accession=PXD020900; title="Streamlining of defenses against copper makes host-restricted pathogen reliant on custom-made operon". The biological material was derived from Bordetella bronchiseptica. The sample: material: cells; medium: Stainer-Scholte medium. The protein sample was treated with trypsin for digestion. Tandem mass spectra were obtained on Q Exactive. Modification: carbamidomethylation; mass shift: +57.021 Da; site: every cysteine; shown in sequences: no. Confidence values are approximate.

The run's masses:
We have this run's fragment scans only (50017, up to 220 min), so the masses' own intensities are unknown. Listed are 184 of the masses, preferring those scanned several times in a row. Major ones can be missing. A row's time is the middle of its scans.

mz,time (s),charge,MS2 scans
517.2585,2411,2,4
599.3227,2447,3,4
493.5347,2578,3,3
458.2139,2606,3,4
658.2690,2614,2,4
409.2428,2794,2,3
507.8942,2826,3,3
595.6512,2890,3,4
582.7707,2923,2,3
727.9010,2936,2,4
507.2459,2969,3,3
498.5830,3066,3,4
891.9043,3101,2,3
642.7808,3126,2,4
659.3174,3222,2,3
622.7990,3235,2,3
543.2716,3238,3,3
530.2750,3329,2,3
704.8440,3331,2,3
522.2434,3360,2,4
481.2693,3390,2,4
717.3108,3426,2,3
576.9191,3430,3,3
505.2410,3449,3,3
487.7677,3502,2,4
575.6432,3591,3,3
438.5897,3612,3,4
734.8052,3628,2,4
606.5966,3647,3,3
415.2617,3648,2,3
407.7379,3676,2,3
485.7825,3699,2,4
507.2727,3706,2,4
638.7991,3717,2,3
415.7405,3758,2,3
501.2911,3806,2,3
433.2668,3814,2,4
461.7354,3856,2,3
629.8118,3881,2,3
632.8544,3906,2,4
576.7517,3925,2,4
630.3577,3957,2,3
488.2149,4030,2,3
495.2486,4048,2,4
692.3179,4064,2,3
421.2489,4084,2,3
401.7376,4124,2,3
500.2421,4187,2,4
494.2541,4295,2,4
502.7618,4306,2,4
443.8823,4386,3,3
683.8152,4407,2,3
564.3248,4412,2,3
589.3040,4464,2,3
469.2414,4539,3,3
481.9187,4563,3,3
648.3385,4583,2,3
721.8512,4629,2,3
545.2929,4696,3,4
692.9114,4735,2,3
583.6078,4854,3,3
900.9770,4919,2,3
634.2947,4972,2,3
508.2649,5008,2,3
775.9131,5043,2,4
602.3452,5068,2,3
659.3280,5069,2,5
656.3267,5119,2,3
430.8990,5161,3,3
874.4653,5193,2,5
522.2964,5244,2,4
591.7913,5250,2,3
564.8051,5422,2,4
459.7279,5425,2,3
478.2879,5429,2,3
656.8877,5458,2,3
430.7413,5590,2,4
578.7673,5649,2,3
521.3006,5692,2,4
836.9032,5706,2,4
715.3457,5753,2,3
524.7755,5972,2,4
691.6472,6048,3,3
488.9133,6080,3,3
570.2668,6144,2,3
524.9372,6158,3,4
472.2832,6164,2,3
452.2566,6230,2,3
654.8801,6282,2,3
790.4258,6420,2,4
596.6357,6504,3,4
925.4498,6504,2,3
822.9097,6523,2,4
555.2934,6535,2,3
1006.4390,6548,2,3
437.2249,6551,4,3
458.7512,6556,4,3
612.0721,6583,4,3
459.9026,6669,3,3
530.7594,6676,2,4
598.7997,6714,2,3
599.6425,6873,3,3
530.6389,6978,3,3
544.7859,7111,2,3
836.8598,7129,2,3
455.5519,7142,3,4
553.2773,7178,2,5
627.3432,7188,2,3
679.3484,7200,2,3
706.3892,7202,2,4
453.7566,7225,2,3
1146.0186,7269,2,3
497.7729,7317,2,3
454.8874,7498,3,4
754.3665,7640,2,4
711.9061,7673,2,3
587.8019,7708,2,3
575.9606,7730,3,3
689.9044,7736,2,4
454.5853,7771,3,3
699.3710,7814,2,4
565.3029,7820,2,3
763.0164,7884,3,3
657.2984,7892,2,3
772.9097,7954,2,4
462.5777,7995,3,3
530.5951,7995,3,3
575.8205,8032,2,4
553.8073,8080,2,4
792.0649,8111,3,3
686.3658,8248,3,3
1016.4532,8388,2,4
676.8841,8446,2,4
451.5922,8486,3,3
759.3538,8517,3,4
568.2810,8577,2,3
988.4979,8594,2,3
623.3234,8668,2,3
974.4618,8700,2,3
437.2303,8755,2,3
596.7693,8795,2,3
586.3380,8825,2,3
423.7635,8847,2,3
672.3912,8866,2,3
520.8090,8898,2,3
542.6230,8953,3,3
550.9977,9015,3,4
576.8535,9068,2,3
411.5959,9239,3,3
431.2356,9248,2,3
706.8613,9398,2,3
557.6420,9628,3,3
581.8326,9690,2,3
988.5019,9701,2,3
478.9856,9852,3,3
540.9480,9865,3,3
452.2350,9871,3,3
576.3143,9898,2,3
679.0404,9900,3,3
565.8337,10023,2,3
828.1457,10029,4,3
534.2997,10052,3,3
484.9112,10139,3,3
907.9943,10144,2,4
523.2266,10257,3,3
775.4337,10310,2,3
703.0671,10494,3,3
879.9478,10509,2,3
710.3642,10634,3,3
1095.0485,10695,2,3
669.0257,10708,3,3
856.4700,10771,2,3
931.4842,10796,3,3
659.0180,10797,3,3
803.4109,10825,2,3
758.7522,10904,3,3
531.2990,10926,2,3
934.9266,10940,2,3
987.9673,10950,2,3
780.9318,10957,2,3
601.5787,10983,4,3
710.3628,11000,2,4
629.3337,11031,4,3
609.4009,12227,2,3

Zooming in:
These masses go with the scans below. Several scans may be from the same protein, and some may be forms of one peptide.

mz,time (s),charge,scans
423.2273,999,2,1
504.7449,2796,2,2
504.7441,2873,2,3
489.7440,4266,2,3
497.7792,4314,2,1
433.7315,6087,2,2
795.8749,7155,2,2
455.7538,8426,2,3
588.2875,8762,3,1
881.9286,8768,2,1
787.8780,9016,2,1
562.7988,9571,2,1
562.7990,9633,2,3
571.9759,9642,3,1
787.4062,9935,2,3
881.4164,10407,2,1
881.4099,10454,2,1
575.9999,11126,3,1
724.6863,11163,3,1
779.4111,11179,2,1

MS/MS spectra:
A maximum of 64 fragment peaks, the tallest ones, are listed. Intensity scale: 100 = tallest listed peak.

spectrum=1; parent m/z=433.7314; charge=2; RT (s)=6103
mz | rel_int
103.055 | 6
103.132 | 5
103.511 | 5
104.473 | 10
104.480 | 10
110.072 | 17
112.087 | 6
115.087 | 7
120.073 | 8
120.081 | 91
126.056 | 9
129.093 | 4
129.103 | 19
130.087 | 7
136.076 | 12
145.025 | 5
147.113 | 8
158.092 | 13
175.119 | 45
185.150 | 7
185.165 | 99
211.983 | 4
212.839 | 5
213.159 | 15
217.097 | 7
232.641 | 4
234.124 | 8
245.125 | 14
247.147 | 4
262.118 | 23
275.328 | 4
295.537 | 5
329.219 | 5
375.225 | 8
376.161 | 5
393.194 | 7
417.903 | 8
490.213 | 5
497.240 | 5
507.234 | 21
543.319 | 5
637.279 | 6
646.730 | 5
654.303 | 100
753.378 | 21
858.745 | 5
Interpreted peaks: 175.12 (y1 +R); 393.19 (y3 +MS); 507.23 (y4 +N); 654.30 (y5 +F); 753.38 (y6 +V); 213.16 (b2 +IV); 158.09 (y1-NH3); 245.13 (y2-NH3); 376.16 (y3-NH3); 490.21 (y4-NH3); 637.28 (y5-NH3); 185.17 (a2); 234.12 (FN-CO internal); 262.12 (FN internal); 112.09 (immonium R-NH3); 120.08 (immonium F)
Sequence: IVFNMSR (confidence 99%)
Protein: 2-isopropylmalate synthase (leuA, A0ABR4RF75)

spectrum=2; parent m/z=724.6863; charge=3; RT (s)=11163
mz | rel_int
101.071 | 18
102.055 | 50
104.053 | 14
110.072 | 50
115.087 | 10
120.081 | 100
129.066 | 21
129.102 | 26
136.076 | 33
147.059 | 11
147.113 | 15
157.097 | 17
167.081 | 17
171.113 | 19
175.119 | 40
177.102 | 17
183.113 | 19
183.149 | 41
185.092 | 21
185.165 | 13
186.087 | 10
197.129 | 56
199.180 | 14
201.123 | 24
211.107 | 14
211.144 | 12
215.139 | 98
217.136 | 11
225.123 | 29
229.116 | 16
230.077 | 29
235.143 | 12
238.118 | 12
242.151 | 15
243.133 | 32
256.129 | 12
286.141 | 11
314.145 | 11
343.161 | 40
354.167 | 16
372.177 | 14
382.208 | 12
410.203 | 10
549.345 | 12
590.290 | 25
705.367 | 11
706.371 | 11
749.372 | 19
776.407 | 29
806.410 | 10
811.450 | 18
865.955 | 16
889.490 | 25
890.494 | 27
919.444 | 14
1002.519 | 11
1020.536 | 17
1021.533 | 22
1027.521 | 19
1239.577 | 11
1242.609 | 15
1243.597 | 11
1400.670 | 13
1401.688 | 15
Interpreted peaks: 147.11 (y1 +K); 549.35 (y4 +FVR); 811.45 (y6 +FD); 1027.52 (y8 +TD); 1242.61 (y10 +SQ); 1400.67 (y12 +SA); 749.37 (y13++ +P); 243.13 (b2 +EI); 372.18 (b3 +E); 129.10 (y1-H2O); 225.12 (b2-H2O); 354.17 (b3-H2O); 102.06 (a1); 215.14 (a2); 238.12 (PSA-H2O internal); 256.13 (PSA internal); 286.14 (EVG internal); 343.16 (PSAS internal); 101.07 (immonium Q); 120.08 (immonium F)
Sequence: EIEVGFPSASQTDFDFVRK (confidence 90%)
Protein: 2-isopropylmalate synthase (leuA, A0ABR4RF75)
Probably co-isolated: LGANAMLAASMAVAR [z=2] - 171.11 (b2); 175.12 (y1); 242.15 (b3); 705.37 (y7); 776.41 (y8); 889.49 (y9); 1020.54 (y10)

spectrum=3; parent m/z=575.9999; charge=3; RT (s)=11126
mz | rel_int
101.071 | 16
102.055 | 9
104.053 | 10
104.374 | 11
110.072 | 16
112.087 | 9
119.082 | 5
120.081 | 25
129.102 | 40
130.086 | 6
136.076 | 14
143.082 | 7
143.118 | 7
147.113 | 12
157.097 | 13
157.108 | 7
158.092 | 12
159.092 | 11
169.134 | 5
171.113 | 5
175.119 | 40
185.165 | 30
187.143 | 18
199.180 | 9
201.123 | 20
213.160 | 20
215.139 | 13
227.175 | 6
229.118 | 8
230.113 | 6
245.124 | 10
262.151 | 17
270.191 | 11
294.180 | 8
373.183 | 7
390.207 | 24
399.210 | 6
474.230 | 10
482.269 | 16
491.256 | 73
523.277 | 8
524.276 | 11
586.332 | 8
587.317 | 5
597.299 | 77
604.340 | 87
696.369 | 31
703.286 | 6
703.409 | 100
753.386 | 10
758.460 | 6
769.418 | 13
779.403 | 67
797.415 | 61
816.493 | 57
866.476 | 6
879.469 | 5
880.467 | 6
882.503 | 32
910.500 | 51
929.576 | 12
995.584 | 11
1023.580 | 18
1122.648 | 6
Interpreted peaks: 175.12 (y1 +R); 262.15 (y2 +S); 390.21 (y3 +Q); 491.26 (y4 +T); 604.34 (y5 +L); 703.41 (y6 +V); 816.49 (y7 +I); 929.58 (y8 +I); 270.19 (b2 +RI); 482.27 (b4 +PD); 597.30 (b5 +D); 696.37 (b6 +V); 797.42 (b7 +T); 399.21 (b7++); 910.50 (b8 +I); 1023.58 (b9 +I); 1122.65 (b10 +V); 157.11 (y1-H2O); 158.09 (y1-NH3); 245.12 (y2-NH3); 373.18 (y3-NH3); 474.23 (y4-NH3); 586.33 (y5-H2O); 587.32 (y5-NH3); 779.40 (b7-H2O); 769.42 (a7); 882.50 (a8); 995.58 (a9); 185.17 (IV-CO internal); 187.14 (TI-CO internal); 199.18 (II-CO internal); 201.12 (VT internal); 213.16 (IV internal); 215.14 (TI internal); 227.18 (II internal); 230.11 (TQ internal); 101.07 (immonium Q); 112.09 (immonium R-NH3)
Sequence: RIPDDVTIIVLTQSR (confidence 99%)
Protein: 2-isopropylmalate synthase (leuA, A0ABR4RF75)

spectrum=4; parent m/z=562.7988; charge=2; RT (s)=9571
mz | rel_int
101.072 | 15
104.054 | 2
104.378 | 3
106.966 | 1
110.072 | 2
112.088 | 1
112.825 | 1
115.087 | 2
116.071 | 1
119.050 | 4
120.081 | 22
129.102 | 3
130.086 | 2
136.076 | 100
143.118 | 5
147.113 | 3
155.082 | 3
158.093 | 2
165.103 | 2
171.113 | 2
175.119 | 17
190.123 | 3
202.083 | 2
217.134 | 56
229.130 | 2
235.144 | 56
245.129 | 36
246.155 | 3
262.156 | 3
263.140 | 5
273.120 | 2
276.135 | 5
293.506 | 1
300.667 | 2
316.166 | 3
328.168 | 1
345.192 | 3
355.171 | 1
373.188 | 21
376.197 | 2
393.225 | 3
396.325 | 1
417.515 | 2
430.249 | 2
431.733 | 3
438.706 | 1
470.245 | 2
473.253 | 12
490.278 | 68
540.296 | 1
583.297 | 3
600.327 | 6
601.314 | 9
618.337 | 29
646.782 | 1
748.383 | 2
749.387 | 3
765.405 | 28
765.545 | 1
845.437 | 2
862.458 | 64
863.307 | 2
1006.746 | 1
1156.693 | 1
Interpreted peaks: 175.12 (y1 +R); 246.16 (y2 +A); 393.23 (y3 +F); 490.28 (y4 +P); 618.34 (y5 +Q); 765.41 (y6 +F); 862.46 (y7 +P); 431.73 (y7++); 263.14 (b2 +YV); 158.09 (y1-NH3); 229.13 (y2-NH3); 376.20 (y3-NH3); 473.25 (y4-NH3); 601.31 (y5-NH3); 748.38 (y6-NH3); 845.44 (y7-NH3); 245.13 (b2-H2O); 235.14 (a2); 276.14 (FQ internal); 316.17 (PFA internal); 373.19 (PFQ internal); 101.07 (immonium Q); 112.09 (immonium R-NH3); 120.08 (immonium F); 136.08 (immonium Y)
Sequence: YVPFQPFAR (confidence 99%)
Protein: 2-isopropylmalate synthase (leuA, A0ABR4RF75)

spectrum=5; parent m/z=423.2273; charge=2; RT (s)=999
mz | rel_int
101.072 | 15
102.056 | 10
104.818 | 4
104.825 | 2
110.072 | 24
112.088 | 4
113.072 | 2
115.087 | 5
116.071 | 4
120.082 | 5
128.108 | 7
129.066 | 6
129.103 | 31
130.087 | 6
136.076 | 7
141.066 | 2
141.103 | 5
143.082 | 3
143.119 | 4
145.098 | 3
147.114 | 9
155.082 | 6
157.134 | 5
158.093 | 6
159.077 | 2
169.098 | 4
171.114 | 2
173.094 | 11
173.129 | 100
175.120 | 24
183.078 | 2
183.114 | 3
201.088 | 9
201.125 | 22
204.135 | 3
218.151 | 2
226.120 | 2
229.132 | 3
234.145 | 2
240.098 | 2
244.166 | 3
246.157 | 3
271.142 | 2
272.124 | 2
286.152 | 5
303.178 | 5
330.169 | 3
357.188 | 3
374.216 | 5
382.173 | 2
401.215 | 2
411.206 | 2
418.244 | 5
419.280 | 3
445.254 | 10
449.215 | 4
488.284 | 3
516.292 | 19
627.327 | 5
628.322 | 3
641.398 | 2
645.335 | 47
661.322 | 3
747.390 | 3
Interpreted peaks: 175.12 (y1 +R); 246.16 (y2 +A); 303.18 (y3 +G); 374.22 (y4 +A); 445.25 (y5 +A); 516.29 (y6 +A); 645.34 (y7 +E); 201.13 (b2 +TV); 330.17 (b3 +E); 158.09 (y1-NH3); 229.13 (y2-NH3); 286.15 (y3-NH3); 357.19 (y4-NH3); 627.33 (y7-H2O); 183.11 (b2-H2O); 173.13 (a2); 101.07 (AG-CO internal); 115.09 (AA-CO internal); 129.07 (AG internal); 143.08 (AA internal); 173.09 (EA-CO internal); 183.08 (EA-H2O internal); 201.09 (EA internal); 271.14 (AAAG internal); 272.12 (EAA internal); 102.06 (immonium E); 112.09 (immonium R-NH3)
Sequence: TVEAAAGAR (confidence 99%)
Protein: 2-isopropylmalate synthase (leuA, A0ABR4RF75)

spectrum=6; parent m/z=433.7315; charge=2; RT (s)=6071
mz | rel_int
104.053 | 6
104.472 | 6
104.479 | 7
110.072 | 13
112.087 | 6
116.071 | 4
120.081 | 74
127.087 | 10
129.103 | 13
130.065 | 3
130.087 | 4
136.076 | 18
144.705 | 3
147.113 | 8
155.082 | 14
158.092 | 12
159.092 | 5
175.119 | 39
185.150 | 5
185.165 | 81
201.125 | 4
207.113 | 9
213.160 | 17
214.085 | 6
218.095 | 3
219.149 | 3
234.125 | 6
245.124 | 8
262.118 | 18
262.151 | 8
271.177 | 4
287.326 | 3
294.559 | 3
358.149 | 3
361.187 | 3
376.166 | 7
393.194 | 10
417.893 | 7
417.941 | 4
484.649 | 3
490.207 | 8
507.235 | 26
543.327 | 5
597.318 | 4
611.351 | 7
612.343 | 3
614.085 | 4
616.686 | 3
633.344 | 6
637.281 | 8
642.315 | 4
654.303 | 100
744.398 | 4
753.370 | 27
Same precursor as scan 1. The peaks in common include that scan's b2, y1, y3, y4, y5 and y6.
Interpreted peaks: 175.12 (y1 +R); 262.15 (y2 +S); 393.19 (y3 +M); 507.24 (y4 +N); 654.30 (y5 +F); 753.37 (y6 +V); 213.16 (b2 +IV); 158.09 (y1-NH3); 245.12 (y2-NH3); 376.17 (y3-NH3); 490.21 (y4-NH3); 637.28 (y5-NH3); 185.17 (a2); 234.13 (FN-CO internal); 262.12 (FN internal); 361.19 (VFN internal); 104.05 (immonium M); 112.09 (immonium R-NH3); 120.08 (immonium F)
Sequence: IVFNMSR (confidence 99%)
Protein: 2-isopropylmalate synthase (leuA, A0ABR4RF75)

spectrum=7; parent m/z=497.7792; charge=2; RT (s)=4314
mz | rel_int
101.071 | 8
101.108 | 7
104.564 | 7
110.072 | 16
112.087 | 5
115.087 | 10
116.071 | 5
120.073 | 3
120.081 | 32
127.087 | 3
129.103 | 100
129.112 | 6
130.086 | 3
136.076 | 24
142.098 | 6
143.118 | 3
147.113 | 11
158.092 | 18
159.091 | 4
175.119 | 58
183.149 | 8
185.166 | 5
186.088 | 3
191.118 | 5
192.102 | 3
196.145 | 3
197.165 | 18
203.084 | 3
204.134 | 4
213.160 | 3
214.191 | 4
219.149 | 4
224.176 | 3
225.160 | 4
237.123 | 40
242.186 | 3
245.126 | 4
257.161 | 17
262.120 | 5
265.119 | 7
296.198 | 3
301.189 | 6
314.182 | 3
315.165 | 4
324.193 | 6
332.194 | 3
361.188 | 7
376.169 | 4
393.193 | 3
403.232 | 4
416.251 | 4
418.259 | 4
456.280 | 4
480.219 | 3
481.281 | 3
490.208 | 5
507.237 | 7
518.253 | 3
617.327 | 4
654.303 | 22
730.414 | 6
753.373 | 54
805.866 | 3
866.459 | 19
Relative to scan 6, this peptide measures about 128.10 Da heavier. Recurring here: scan 6's y1, y3, y4, y5 and y6.
Interpreted peaks: 175.12 (y1 +R); 393.19 (y3 +MS); 507.24 (y4 +N); 654.30 (y5 +F); 753.37 (y6 +V); 866.46 (y7 +I); 242.19 (b2 +KI); 158.09 (y1-NH3); 245.13 (y2-NH3); 376.17 (y3-NH3); 490.21 (y4-NH3); 224.18 (b2-H2O); 225.16 (b2-NH3); 101.11 (a1); 214.19 (a2); 361.19 (VFN internal); 112.09 (immonium R-NH3); 120.08 (immonium F); 129.11 (immonium R)
Sequence: KIVFNMSR (confidence 99%)
Protein: 2-isopropylmalate synthase (leuA, A0ABR4RF75)
Probably co-isolated: TYLVDAQGK [z=2] - 147.11 (y1); 204.13 (y2); 265.12 (b2); 332.19 (y3); 403.23 (y4); 617.33 (y6); 730.41 (y7)

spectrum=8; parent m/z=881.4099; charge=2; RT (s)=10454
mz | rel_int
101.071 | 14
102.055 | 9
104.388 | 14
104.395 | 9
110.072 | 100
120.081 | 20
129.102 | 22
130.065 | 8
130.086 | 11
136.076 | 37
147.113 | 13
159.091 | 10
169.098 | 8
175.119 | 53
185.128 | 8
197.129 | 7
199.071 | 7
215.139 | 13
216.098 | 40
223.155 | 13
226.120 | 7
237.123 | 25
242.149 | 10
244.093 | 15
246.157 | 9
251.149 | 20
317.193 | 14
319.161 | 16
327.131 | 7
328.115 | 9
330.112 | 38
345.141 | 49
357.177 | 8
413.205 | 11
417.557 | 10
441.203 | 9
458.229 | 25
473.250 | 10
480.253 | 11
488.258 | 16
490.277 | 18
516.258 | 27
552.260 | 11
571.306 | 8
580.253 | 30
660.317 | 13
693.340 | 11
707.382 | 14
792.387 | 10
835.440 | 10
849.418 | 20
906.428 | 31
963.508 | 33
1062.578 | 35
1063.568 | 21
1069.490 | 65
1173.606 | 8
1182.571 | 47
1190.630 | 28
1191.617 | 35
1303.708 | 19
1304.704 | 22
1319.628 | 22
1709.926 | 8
Interpreted peaks: 175.12 (y1 +R); 490.28 (y4 +PAF); 792.39 (y7 +ACA); 906.43 (y8 +N); 1069.49 (y9 +Y); 1182.57 (y10 +L); 1319.63 (y11 +H); 660.32 (y11++); 330.11 (b3 +[Gln->pyro-Glu]-QAM[Oxidation]); 580.25 (b5 +IH); 693.34 (b6 +L); 473.25 (y4-NH3); 516.26 (b5-CH4SO); 552.26 (a5); 849.42 (prec-CH4SO++); 101.07 (immonium Q); 110.07 (immonium H); 120.08 (immonium F); 136.08 (immonium Y)
Sequence: [Gln->pyro-Glu]-QAM[Oxidation]IHLYNACAPAFR (confidence 99%)
Protein: 2-isopropylmalate synthase (leuA, A0ABR4RF75)
Probably co-isolated: TNELLQVQQNLYAAR [z=2] - 216.10 (b2); 246.16 (y2); 317.19 (y3); 345.14 (b3); 480.25 (y4); 571.31 (b5); 707.38 (y6); 835.44 (y7); 963.51 (y8); 1190.63 (y10); 1303.71 (y11)

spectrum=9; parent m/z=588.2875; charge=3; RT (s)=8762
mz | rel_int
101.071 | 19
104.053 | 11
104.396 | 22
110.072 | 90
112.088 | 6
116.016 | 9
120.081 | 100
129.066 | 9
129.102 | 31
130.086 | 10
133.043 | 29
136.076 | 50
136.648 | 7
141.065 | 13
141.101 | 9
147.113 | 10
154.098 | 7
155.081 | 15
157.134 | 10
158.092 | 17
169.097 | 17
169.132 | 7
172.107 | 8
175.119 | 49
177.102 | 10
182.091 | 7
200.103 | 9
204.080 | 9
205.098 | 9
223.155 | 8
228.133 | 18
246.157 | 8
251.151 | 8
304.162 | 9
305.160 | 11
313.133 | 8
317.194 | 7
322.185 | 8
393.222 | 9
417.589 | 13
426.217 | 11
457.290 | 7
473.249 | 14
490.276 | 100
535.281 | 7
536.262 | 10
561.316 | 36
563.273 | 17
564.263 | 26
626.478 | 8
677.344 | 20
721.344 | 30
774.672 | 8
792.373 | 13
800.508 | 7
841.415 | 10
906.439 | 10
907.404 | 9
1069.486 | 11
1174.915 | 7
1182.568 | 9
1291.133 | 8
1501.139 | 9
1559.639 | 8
Relative to scan 8, the neutral mass is about 1.04 Da heavier. Shared peaks include scan 8's y1, y4, y7, y9 and y10.
Interpreted peaks: 175.12 (y1 +R); 322.19 (y2 +F); 393.22 (y3 +A); 490.28 (y4 +P); 561.32 (y5 +A); 721.34 (y6 +C); 792.37 (y7 +A); 1069.49 (y9 +YN); 1182.57 (y10 +L); 200.10 (b2 +QA); 158.09 (y1-NH3); 305.16 (y2-NH3); 473.25 (y4-NH3); 182.09 (b2-H2O); 313.13 (b3-H2O); 426.22 (b4-H2O); 563.27 (b5-H2O); 564.26 (b5-NH3); 677.34 (b6-NH3); 101.07 (a1); 172.11 (a2); 141.10 (AP-CO internal); 169.10 (AP internal); 223.16 (IH-CO internal); 251.15 (IH internal); 104.05 (immonium M); 110.07 (immonium H); 112.09 (immonium R-NH3); 120.08 (immonium F); 133.04 (immonium C(cam)); 136.08 (immonium Y)
Sequence: QAMIHLYNACAPAFR (confidence 99%)
Protein: 2-isopropylmalate synthase (leuA, A0ABR4RF75)

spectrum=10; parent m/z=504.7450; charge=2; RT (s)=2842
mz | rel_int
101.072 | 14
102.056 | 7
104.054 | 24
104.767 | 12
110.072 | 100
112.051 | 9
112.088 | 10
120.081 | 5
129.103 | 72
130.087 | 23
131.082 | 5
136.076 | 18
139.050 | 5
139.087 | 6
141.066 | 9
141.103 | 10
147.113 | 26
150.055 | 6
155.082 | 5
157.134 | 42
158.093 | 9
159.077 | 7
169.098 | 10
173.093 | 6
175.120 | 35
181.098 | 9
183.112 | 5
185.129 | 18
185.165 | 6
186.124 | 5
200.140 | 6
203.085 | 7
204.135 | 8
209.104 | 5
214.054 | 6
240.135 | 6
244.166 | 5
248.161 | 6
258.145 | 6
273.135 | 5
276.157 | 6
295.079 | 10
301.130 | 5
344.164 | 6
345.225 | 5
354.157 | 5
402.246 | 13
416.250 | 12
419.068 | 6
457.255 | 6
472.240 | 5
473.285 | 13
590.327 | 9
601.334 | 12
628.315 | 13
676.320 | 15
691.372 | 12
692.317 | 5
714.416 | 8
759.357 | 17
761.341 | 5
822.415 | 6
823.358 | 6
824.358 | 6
Interpreted peaks: 147.11 (y1 +K); 248.16 (y2 +T); 416.25 (y4 +PA); 601.33 (y6 +AN); 714.42 (y7 +L); 295.08 (b2 +M[Oxidation]M[Oxidation]); 761.34 (b7); 129.10 (y1-H2O); 130.09 (y1-NH3); 344.16 (b3-CH4SO); 104.05 (immonium M)
Sequence: M[Oxidation]M[Oxidation]LANPATK (confidence 99%)
Protein: 2-isopropylmalate synthase (leuA, A0ABR4RF75)

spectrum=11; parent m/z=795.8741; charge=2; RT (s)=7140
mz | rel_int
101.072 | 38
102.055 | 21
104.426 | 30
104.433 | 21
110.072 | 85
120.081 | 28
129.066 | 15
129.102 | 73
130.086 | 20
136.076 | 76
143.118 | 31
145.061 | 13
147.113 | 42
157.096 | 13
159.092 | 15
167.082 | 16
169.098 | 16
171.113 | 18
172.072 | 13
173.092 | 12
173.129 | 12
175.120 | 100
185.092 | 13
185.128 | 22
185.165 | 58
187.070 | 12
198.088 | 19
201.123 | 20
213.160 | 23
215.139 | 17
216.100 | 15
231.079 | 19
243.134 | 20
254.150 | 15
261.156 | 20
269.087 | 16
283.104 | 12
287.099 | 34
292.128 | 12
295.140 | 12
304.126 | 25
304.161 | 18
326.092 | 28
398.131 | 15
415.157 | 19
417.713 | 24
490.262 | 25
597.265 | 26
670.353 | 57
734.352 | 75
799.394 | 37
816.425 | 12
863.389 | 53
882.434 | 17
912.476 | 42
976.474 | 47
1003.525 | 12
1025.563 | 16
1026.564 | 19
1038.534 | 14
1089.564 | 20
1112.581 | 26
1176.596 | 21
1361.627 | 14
Interpreted peaks: 175.12 (y1 +R); 304.16 (y2 +E); 490.26 (y4 +SV); 734.35 (y6 +PM[Oxidation]); 863.39 (y7 +E); 976.47 (y8 +I); 1089.56 (y9 +L); 1176.60 (y10 +S); 287.10 (b3 +DGN); 415.16 (b4 +Q); 670.35 (y6-CH4SO); 799.39 (y7-CH4SO); 912.48 (y8-CH4SO); 1025.56 (y9-CH4SO); 269.09 (b3-H2O); 398.13 (b4-NH3); 597.27 (b6-H2O); 145.06 (a2); 101.07 (immonium Q); 102.06 (immonium E); 1026.56 (y9-CH4SO M+1)
Sequence: DGNQSLIEPM[Oxidation]SVER (confidence 99%)
Protein: 2-isopropylmalate synthase (leuA, A0ABR4RF75)

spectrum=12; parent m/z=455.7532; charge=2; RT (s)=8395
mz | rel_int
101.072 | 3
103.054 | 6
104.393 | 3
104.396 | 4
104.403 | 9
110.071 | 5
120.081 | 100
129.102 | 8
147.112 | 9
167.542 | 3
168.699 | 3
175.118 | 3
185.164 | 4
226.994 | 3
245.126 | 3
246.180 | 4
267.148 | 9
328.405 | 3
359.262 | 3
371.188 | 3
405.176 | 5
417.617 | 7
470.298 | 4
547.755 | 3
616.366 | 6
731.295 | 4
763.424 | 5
Interpreted peaks: 147.11 (y1 +K); 246.18 (y2 +V); 359.26 (y3 +L); 616.37 (y5 +EQ); 763.42 (y6 +F); 129.10 (y1-H2O); 470.30 (y4-NH3); 267.15 (a2); 371.19 (EQL internal); 405.18 (FEQ internal); 101.07 (immonium Q); 120.08 (immonium F)
Sequence: FFEQLVK (confidence 99%)
Protein: 2-isopropylmalate synthase (leuA, A0ABR4RF75)

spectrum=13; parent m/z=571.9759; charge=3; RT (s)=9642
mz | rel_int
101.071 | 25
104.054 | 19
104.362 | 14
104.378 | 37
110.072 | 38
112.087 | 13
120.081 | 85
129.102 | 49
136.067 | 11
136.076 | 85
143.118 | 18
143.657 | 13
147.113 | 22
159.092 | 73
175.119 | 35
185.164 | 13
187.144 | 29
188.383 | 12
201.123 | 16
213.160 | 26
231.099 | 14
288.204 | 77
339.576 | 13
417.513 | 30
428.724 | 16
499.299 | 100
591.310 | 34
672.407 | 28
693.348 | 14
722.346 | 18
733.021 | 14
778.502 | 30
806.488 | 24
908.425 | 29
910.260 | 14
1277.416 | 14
Interpreted peaks: 175.12 (y1 +R); 288.20 (y2 +L); 591.31 (y5 +STD); 722.35 (y6 +M); 908.43 (y7 +W); 499.30 (b4); 806.49 (b7 +PPI); 101.07 (immonium Q); 104.05 (immonium M); 112.09 (immonium R-NH3); 159.09 (immonium W)
Sequence: RITQPPIWMSTDLR (confidence 90%)
Protein: 2-isopropylmalate synthase (leuA, A0ABR4RF75)

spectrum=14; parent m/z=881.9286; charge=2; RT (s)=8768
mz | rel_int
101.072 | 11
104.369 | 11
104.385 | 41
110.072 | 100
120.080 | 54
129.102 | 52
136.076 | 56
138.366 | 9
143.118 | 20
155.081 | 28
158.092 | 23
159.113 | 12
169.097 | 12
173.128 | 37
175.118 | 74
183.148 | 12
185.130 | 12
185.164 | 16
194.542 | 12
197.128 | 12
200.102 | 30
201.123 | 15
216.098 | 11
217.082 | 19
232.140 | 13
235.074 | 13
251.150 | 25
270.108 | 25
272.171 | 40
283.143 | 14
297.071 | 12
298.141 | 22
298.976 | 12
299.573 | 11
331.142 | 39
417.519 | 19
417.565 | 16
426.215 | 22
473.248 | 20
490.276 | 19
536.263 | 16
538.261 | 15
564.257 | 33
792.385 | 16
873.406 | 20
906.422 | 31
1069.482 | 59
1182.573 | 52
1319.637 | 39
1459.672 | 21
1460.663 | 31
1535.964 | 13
The same neutral mass as scan 9, at another charge and at about the same time. Recurring here: scan 9's b2, y1, y4, y7, y9 and y10.
Interpreted peaks: 175.12 (y1 +R); 490.28 (y4 +PAF); 792.39 (y7 +ACA); 906.42 (y8 +N); 1069.48 (y9 +Y); 1182.57 (y10 +L); 1319.64 (y11 +H); 200.10 (b2 +QA); 331.14 (b3 +M); 158.09 (y1-NH3); 473.25 (y4-NH3); 426.22 (b4-H2O); 564.26 (b5-NH3); 101.07 (a1); 873.41 (prec-NH3++); 169.10 (AP internal); 251.15 (IH internal); 110.07 (immonium H); 120.08 (immonium F); 136.08 (immonium Y)
Sequence: QAMIHLYNACAPAFR (confidence 99%)
Protein: 2-isopropylmalate synthase (leuA, A0ABR4RF75)

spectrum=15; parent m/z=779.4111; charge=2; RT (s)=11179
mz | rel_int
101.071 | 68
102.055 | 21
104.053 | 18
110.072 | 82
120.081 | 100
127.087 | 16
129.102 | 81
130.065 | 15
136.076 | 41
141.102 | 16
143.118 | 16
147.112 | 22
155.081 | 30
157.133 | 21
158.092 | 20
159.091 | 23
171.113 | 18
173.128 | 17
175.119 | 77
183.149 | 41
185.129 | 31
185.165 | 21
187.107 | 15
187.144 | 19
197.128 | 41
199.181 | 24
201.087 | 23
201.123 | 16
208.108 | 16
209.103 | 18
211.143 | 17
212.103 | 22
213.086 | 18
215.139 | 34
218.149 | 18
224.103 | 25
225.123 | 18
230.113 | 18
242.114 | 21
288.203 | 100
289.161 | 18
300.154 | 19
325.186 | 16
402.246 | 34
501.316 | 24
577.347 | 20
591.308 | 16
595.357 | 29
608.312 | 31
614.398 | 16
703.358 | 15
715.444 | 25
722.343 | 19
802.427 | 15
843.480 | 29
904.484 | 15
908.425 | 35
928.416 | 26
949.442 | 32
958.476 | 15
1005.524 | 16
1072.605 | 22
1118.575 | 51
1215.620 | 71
Relative to scan 13, this peptide measures about 156.10 Da lighter. Shared peaks include that scan's y1, y2, y5, y6 and y7.
Interpreted peaks: 175.12 (y1 +R); 288.20 (y2 +L); 591.31 (y5 +STD); 722.34 (y6 +M); 908.43 (y7 +W); 1118.58 (y9 +PI); 1215.62 (y10 +P); 608.31 (y10++); 215.14 (b2 +IT); 158.09 (y1-NH3); 197.13 (b2-H2O); 325.19 (b3-H2O); 187.14 (a2); 101.07 (immonium Q); 104.05 (immonium M); 159.09 (immonium W)
Sequence: ITQPPIWMSTDLR (confidence 99%)
Protein: 2-isopropylmalate synthase (leuA, A0ABR4RF75)

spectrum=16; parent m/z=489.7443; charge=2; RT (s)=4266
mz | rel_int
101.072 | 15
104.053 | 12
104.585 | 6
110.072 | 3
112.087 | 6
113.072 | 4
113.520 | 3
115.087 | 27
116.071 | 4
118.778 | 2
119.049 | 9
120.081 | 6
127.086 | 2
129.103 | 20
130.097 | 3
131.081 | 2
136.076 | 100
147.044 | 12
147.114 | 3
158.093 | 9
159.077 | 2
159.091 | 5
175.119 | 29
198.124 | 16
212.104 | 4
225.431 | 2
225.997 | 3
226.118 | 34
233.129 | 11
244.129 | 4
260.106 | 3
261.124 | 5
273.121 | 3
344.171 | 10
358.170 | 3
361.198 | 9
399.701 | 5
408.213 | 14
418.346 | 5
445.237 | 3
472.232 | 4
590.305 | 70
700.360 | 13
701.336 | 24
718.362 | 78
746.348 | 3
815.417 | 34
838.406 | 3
Interpreted peaks: 175.12 (y1 +R); 361.20 (y2 +W); 590.31 (y4 +TQ); 718.36 (y5 +Q); 815.42 (y6 +P); 408.21 (y6++); 261.12 (b2 +YP); 158.09 (y1-NH3); 344.17 (y2-NH3); 472.23 (y3-NH3); 701.34 (y5-NH3); 399.70 (y6-NH3++); 233.13 (a2); 198.12 (PQ-CO internal); 226.12 (PQ internal); 358.17 (QTQ internal); 101.07 (immonium Q); 112.09 (immonium R-NH3); 136.08 (immonium Y); 159.09 (immonium W)
Sequence: YPQTQWR (confidence 99%)
Protein: 2-isopropylmalate synthase (leuA, A0ABR4RF75)

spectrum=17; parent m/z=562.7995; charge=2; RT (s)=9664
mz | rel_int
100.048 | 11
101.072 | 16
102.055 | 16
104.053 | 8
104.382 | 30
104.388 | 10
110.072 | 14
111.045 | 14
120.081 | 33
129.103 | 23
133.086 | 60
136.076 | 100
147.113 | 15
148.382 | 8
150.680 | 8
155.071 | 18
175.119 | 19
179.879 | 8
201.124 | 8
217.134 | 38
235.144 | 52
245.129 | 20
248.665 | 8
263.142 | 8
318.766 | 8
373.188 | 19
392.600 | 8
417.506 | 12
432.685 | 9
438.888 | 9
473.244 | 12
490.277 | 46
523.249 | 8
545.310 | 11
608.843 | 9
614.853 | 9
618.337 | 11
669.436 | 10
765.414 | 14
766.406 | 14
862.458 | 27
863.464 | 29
The same precursor as scan 4, but 2 min later. The peaks in common include that scan's b2, y1, y4, y5, y6 and y7.
Interpreted peaks: 175.12 (y1 +R); 490.28 (y4 +PFA); 618.34 (y5 +Q); 765.41 (y6 +F); 862.46 (y7 +P); 263.14 (b2 +YV); 473.24 (y4-NH3); 245.13 (b2-H2O); 235.14 (a2); 373.19 (PFQ internal); 101.07 (immonium Q); 120.08 (immonium F); 136.08 (immonium Y); 863.46 (y7 M+1)
Sequence: YVPFQPFAR (confidence 99%)
Protein: 2-isopropylmalate synthase (leuA, A0ABR4RF75)

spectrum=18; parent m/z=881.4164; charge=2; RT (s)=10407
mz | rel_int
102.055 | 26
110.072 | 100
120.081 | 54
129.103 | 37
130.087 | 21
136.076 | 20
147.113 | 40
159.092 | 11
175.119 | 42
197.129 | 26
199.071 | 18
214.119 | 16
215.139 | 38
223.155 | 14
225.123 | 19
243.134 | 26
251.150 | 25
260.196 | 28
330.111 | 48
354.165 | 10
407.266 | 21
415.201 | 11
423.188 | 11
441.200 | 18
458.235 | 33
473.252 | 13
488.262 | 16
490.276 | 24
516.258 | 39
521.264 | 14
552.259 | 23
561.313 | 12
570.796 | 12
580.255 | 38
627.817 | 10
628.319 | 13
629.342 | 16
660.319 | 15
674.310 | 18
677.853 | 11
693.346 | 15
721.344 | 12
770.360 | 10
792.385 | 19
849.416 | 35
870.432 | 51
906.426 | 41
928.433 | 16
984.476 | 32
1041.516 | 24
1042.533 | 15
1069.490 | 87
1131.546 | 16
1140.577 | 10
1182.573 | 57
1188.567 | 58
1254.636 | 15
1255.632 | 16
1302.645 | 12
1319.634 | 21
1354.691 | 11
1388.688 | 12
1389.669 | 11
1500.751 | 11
The same precursor as scan 8. Shared peaks include scan 8's y1, y4, y7, y8, y9, y10, y11 and y11++.
Interpreted peaks: 175.12 (y1 +R); 490.28 (y4 +PAF); 561.31 (y5 +A); 721.34 (y6 +C); 792.39 (y7 +A); 906.43 (y8 +N); 1069.49 (y9 +Y); 1182.57 (y10 +L); 1319.63 (y11 +H); 660.32 (y11++); 330.11 (b3 +[Gln->pyro-Glu]-QAM[Oxidation]); 580.26 (b5 +IH); 693.35 (b6 +L); 473.25 (y4-NH3); 516.26 (b5-CH4SO); 629.34 (b6-CH4SO); 552.26 (a5); 849.42 (prec-CH4SO++); 110.07 (immonium H); 120.08 (immonium F); 136.08 (immonium Y)
Sequence: [Gln->pyro-Glu]-QAM[Oxidation]IHLYNACAPAFR (confidence 99%)
Protein: 2-isopropylmalate synthase (leuA, A0ABR4RF75)
Probably co-isolated: RPLCQDTGIVNVFLK [z=2] - 147.11 (y1); 260.20 (y2); 407.27 (y3); 770.36 (b6); 928.43 (b8); 1041.52 (b9); 1140.58 (b10)

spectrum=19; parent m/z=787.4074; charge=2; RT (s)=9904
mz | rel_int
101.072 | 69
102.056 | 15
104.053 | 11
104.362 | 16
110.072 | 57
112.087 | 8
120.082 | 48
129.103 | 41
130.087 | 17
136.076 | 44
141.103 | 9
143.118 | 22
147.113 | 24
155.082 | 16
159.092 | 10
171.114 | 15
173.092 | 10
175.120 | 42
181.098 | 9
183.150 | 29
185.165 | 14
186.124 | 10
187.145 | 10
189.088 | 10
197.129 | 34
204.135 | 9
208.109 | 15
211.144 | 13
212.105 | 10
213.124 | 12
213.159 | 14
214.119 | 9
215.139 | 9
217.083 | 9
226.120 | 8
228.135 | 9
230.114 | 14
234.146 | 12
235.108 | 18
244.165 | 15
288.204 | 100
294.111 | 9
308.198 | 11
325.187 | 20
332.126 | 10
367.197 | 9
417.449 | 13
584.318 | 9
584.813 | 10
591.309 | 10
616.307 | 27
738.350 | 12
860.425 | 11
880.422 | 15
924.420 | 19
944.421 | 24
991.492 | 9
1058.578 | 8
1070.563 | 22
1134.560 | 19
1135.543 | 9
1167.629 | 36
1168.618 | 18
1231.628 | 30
Relative to scan 15, this peptide measures about 15.99 Da heavier. The peaks in common include that scan's b2, y1, y2 and y5. Moved by the same mass, divided by the ion's charge: scan 15's y6 to 738.35, y7 to 924.42, y9 to 1134.56, y10 to 1231.63, y10++ to 616.31.
Interpreted peaks: 175.12 (y1 +R); 288.20 (y2 +L); 591.31 (y5 +STD); 738.35 (y6 +M[Oxidation]); 924.42 (y7 +W); 1134.56 (y9 +PI); 1231.63 (y10 +P); 616.31 (y10++); 215.14 (b2 +IT); 860.43 (y7-CH4SO); 1070.56 (y9-CH4SO); 197.13 (b2-H2O); 325.19 (b3-H2O); 187.15 (a2); 308.20 (PPI internal); 101.07 (immonium Q); 104.05 (immonium M); 112.09 (immonium R-NH3); 159.09 (immonium W)
Sequence: ITQPPIWM[Oxidation]STDLR (confidence 99%)
Protein: 2-isopropylmalate synthase (leuA, A0ABR4RF75)

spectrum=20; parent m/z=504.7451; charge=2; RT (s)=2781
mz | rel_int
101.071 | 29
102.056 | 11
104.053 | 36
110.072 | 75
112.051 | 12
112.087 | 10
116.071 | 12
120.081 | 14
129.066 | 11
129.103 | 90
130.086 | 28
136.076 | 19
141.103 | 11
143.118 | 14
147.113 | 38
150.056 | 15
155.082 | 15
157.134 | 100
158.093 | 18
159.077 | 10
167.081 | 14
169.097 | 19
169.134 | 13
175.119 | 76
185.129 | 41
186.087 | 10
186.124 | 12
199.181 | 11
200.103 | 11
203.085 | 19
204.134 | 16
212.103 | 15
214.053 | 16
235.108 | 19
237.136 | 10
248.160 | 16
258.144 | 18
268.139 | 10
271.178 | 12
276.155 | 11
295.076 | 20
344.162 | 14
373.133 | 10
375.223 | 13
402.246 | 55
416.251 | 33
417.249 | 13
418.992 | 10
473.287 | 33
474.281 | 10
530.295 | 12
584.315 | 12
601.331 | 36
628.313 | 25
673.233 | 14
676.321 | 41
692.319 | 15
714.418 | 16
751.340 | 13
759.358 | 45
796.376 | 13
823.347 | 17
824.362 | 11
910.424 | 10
The same precursor as scan 10. The peaks in common include scan 10's b2, y1, y2, y4, y6 and y7.
Interpreted peaks: 147.11 (y1 +K); 248.16 (y2 +T); 416.25 (y4 +PA); 530.30 (y5 +N); 601.33 (y6 +A); 714.42 (y7 +L); 295.08 (b2 +M[Oxidation]M[Oxidation]); 129.10 (y1-H2O); 130.09 (y1-NH3); 344.16 (b3-CH4SO); 104.05 (immonium M)
Sequence: M[Oxidation]M[Oxidation]LANPATK (confidence 99%)
Protein: 2-isopropylmalate synthase (leuA, A0ABR4RF75)

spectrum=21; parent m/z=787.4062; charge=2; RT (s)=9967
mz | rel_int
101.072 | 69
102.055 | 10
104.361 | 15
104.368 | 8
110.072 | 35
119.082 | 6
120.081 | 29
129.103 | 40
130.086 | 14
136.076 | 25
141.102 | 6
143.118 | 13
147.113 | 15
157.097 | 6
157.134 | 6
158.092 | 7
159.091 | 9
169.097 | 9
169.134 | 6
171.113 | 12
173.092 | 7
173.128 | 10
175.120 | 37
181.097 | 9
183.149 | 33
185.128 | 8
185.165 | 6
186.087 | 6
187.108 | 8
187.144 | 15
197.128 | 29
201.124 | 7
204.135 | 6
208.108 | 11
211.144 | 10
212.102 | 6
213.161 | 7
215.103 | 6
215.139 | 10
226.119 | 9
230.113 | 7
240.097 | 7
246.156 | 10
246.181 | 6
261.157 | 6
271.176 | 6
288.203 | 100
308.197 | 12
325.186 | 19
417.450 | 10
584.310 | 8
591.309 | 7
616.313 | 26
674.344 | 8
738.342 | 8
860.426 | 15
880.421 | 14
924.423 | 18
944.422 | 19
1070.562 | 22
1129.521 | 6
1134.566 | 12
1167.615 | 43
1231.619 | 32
Same precursor as scan 19. Recurring here: that scan's y1, y2, y5, y6, y7, y9, y10 and y10++.
Interpreted peaks: 175.12 (y1 +R); 288.20 (y2 +L); 591.31 (y5 +STD); 738.34 (y6 +M[Oxidation]); 924.42 (y7 +W); 1134.57 (y9 +PI); 1231.62 (y10 +P); 616.31 (y10++); 215.14 (b2 +IT); 158.09 (y1-NH3); 271.18 (y2-NH3); 674.34 (y6-CH4SO); 860.43 (y7-CH4SO); 1070.56 (y9-CH4SO); 1167.62 (y10-CH4SO); 584.31 (y10-CH4SO++); 197.13 (b2-H2O); 325.19 (b3-H2O); 187.14 (a2); 308.20 (PPI internal); 101.07 (immonium Q); 159.09 (immonium W)
Sequence: ITQPPIWM[Oxidation]STDLR (confidence 99%)
Protein: 2-isopropylmalate synthase (leuA, A0ABR4RF75)

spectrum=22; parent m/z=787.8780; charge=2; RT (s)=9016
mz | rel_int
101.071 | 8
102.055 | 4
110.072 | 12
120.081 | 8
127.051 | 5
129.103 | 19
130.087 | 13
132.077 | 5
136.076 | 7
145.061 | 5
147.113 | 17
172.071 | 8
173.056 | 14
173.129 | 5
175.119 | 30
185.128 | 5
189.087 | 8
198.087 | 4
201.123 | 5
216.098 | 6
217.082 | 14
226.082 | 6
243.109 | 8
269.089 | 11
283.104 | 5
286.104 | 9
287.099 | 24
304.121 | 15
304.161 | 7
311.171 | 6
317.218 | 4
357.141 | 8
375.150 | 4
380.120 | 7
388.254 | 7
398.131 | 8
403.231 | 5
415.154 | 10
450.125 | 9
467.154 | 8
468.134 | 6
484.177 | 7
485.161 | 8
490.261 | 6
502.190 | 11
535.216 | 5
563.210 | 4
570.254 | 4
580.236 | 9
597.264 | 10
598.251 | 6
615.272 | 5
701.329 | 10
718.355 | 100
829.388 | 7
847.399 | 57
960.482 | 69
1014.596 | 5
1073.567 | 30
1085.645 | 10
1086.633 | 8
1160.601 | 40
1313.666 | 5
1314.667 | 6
Against scan 11, this peptide measures about 15.99 Da lighter. Shared peaks include scan 11's b3, b4, y1, y2 and y4. Shifted by that mass: that scan's y6 to 718.36, y7 to 847.40, y8 to 960.48, y9 to 1073.57, y10 to 1160.60.
Interpreted peaks: 175.12 (y1 +R); 304.16 (y2 +E); 403.23 (y3 +V); 490.26 (y4 +S); 718.36 (y6 +PM); 847.40 (y7 +E); 960.48 (y8 +I); 1073.57 (y9 +L); 1160.60 (y10 +S); 173.06 (b2 +DG); 287.10 (b3 +N); 415.15 (b4 +Q); 502.19 (b5 +S); 615.27 (b6 +L); 701.33 (y6-NH3); 829.39 (y7-H2O); 269.09 (b3-H2O); 398.13 (b4-NH3); 484.18 (b5-H2O); 485.16 (b5-NH3); 597.26 (b6-H2O); 598.25 (b6-NH3); 145.06 (a2); 172.07 (GN internal); 173.13 (SL-CO internal); 198.09 (QS-H2O internal); 201.12 (SL internal); 216.10 (QS internal); 243.11 (NQ internal); 101.07 (immonium Q); 102.06 (immonium E)
Sequence: DGNQSLIEPMSVER (confidence 99%)
Protein: 2-isopropylmalate synthase (leuA, A0ABR4RF75)
Probably co-isolated: SESALALDRIEAGIK [z=2] - 147.11 (y1); 217.08 (b2); 317.22 (y3); 375.15 (b4); 388.25 (y4); 1014.60 (y9); 1313.67 (b13)

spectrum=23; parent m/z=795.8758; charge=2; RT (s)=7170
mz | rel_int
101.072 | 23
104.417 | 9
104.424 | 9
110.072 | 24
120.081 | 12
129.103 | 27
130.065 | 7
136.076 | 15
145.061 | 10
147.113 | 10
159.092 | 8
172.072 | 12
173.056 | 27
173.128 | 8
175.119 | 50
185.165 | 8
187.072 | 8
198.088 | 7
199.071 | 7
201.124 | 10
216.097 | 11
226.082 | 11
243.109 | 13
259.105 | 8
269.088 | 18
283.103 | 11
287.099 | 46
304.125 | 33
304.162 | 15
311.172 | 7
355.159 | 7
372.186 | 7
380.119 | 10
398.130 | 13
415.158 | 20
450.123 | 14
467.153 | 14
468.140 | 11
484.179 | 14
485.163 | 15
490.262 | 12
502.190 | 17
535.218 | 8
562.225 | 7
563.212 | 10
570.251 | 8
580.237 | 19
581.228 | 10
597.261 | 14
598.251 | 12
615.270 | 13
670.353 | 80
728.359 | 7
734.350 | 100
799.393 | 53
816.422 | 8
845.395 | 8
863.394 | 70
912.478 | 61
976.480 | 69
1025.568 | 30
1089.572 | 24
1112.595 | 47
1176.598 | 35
Same precursor as scan 11. Shared peaks include that scan's y1, y2, y4, y6, y7, y8, y9 and y10.
Interpreted peaks: 175.12 (y1 +R); 304.16 (y2 +E); 490.26 (y4 +SV); 734.35 (y6 +PM[Oxidation]); 863.39 (y7 +E); 976.48 (y8 +I); 1089.57 (y9 +L); 1176.60 (y10 +S); 173.06 (b2 +DG); 287.10 (b3 +N); 415.16 (b4 +Q); 502.19 (b5 +S); 615.27 (b6 +L); 728.36 (b7 +I); 670.35 (y6-CH4SO); 799.39 (y7-CH4SO); 912.48 (y8-CH4SO); 1025.57 (y9-CH4SO); 1112.60 (y10-CH4SO); 269.09 (b3-H2O); 398.13 (b4-NH3); 484.18 (b5-H2O); 485.16 (b5-NH3); 597.26 (b6-H2O); 598.25 (b6-NH3); 145.06 (a2); 259.11 (a3); 172.07 (GN internal); 173.13 (SL-CO internal); 198.09 (QS-H2O internal); 201.12 (SL internal); 216.10 (QS internal); 243.11 (NQ internal); 101.07 (immonium Q)
Sequence: DGNQSLIEPM[Oxidation]SVER (confidence 99%)
Protein: 2-isopropylmalate synthase (leuA, A0ABR4RF75)

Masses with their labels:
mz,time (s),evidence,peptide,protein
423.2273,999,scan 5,TVEAAAGAR,leuA
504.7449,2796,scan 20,M[Oxidation]M[Oxidation]LANPATK,leuA
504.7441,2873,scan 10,M[Oxidation]M[Oxidation]LANPATK,leuA
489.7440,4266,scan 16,YPQTQWR,leuA
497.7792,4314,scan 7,KIVFNMSR,leuA
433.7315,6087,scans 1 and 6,IVFNMSR,leuA
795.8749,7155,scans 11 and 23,DGNQSLIEPM[Oxidation]SVER,leuA
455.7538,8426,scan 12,FFEQLVK,leuA
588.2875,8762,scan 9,QAMIHLYNACAPAFR,leuA
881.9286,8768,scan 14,QAMIHLYNACAPAFR,leuA
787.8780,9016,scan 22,DGNQSLIEPMSVER,leuA
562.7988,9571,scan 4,YVPFQPFAR,leuA
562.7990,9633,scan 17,YVPFQPFAR,leuA
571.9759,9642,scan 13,RITQPPIWMSTDLR,leuA
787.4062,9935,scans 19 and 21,ITQPPIWM[Oxidation]STDLR,leuA
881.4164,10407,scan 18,[Gln->pyro-Glu]-QAM[Oxidation]IHLYNACAPAFR,leuA
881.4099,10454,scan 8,[Gln->pyro-Glu]-QAM[Oxidation]IHLYNACAPAFR,leuA
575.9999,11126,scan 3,RIPDDVTIIVLTQSR,leuA
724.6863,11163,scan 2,EIEVGFPSASQTDFDFVRK,leuA
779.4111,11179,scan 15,ITQPPIWMSTDLR,leuA

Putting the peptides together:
- Scans 1, 2, 3, 4, 5, 6, 7, 8, 9, 10, 11, 12, 13, 14, 15, 16, 17, 18, 19, 20, 21, 22 and 23: 13 peptides of 2-isopropylmalate synthase (leuA, A0ABR4RF75). These scans cover residues 1-18, 29-56, 60-66, 71-89, 95-109, 116-147 and 168-174 of its 568 residues.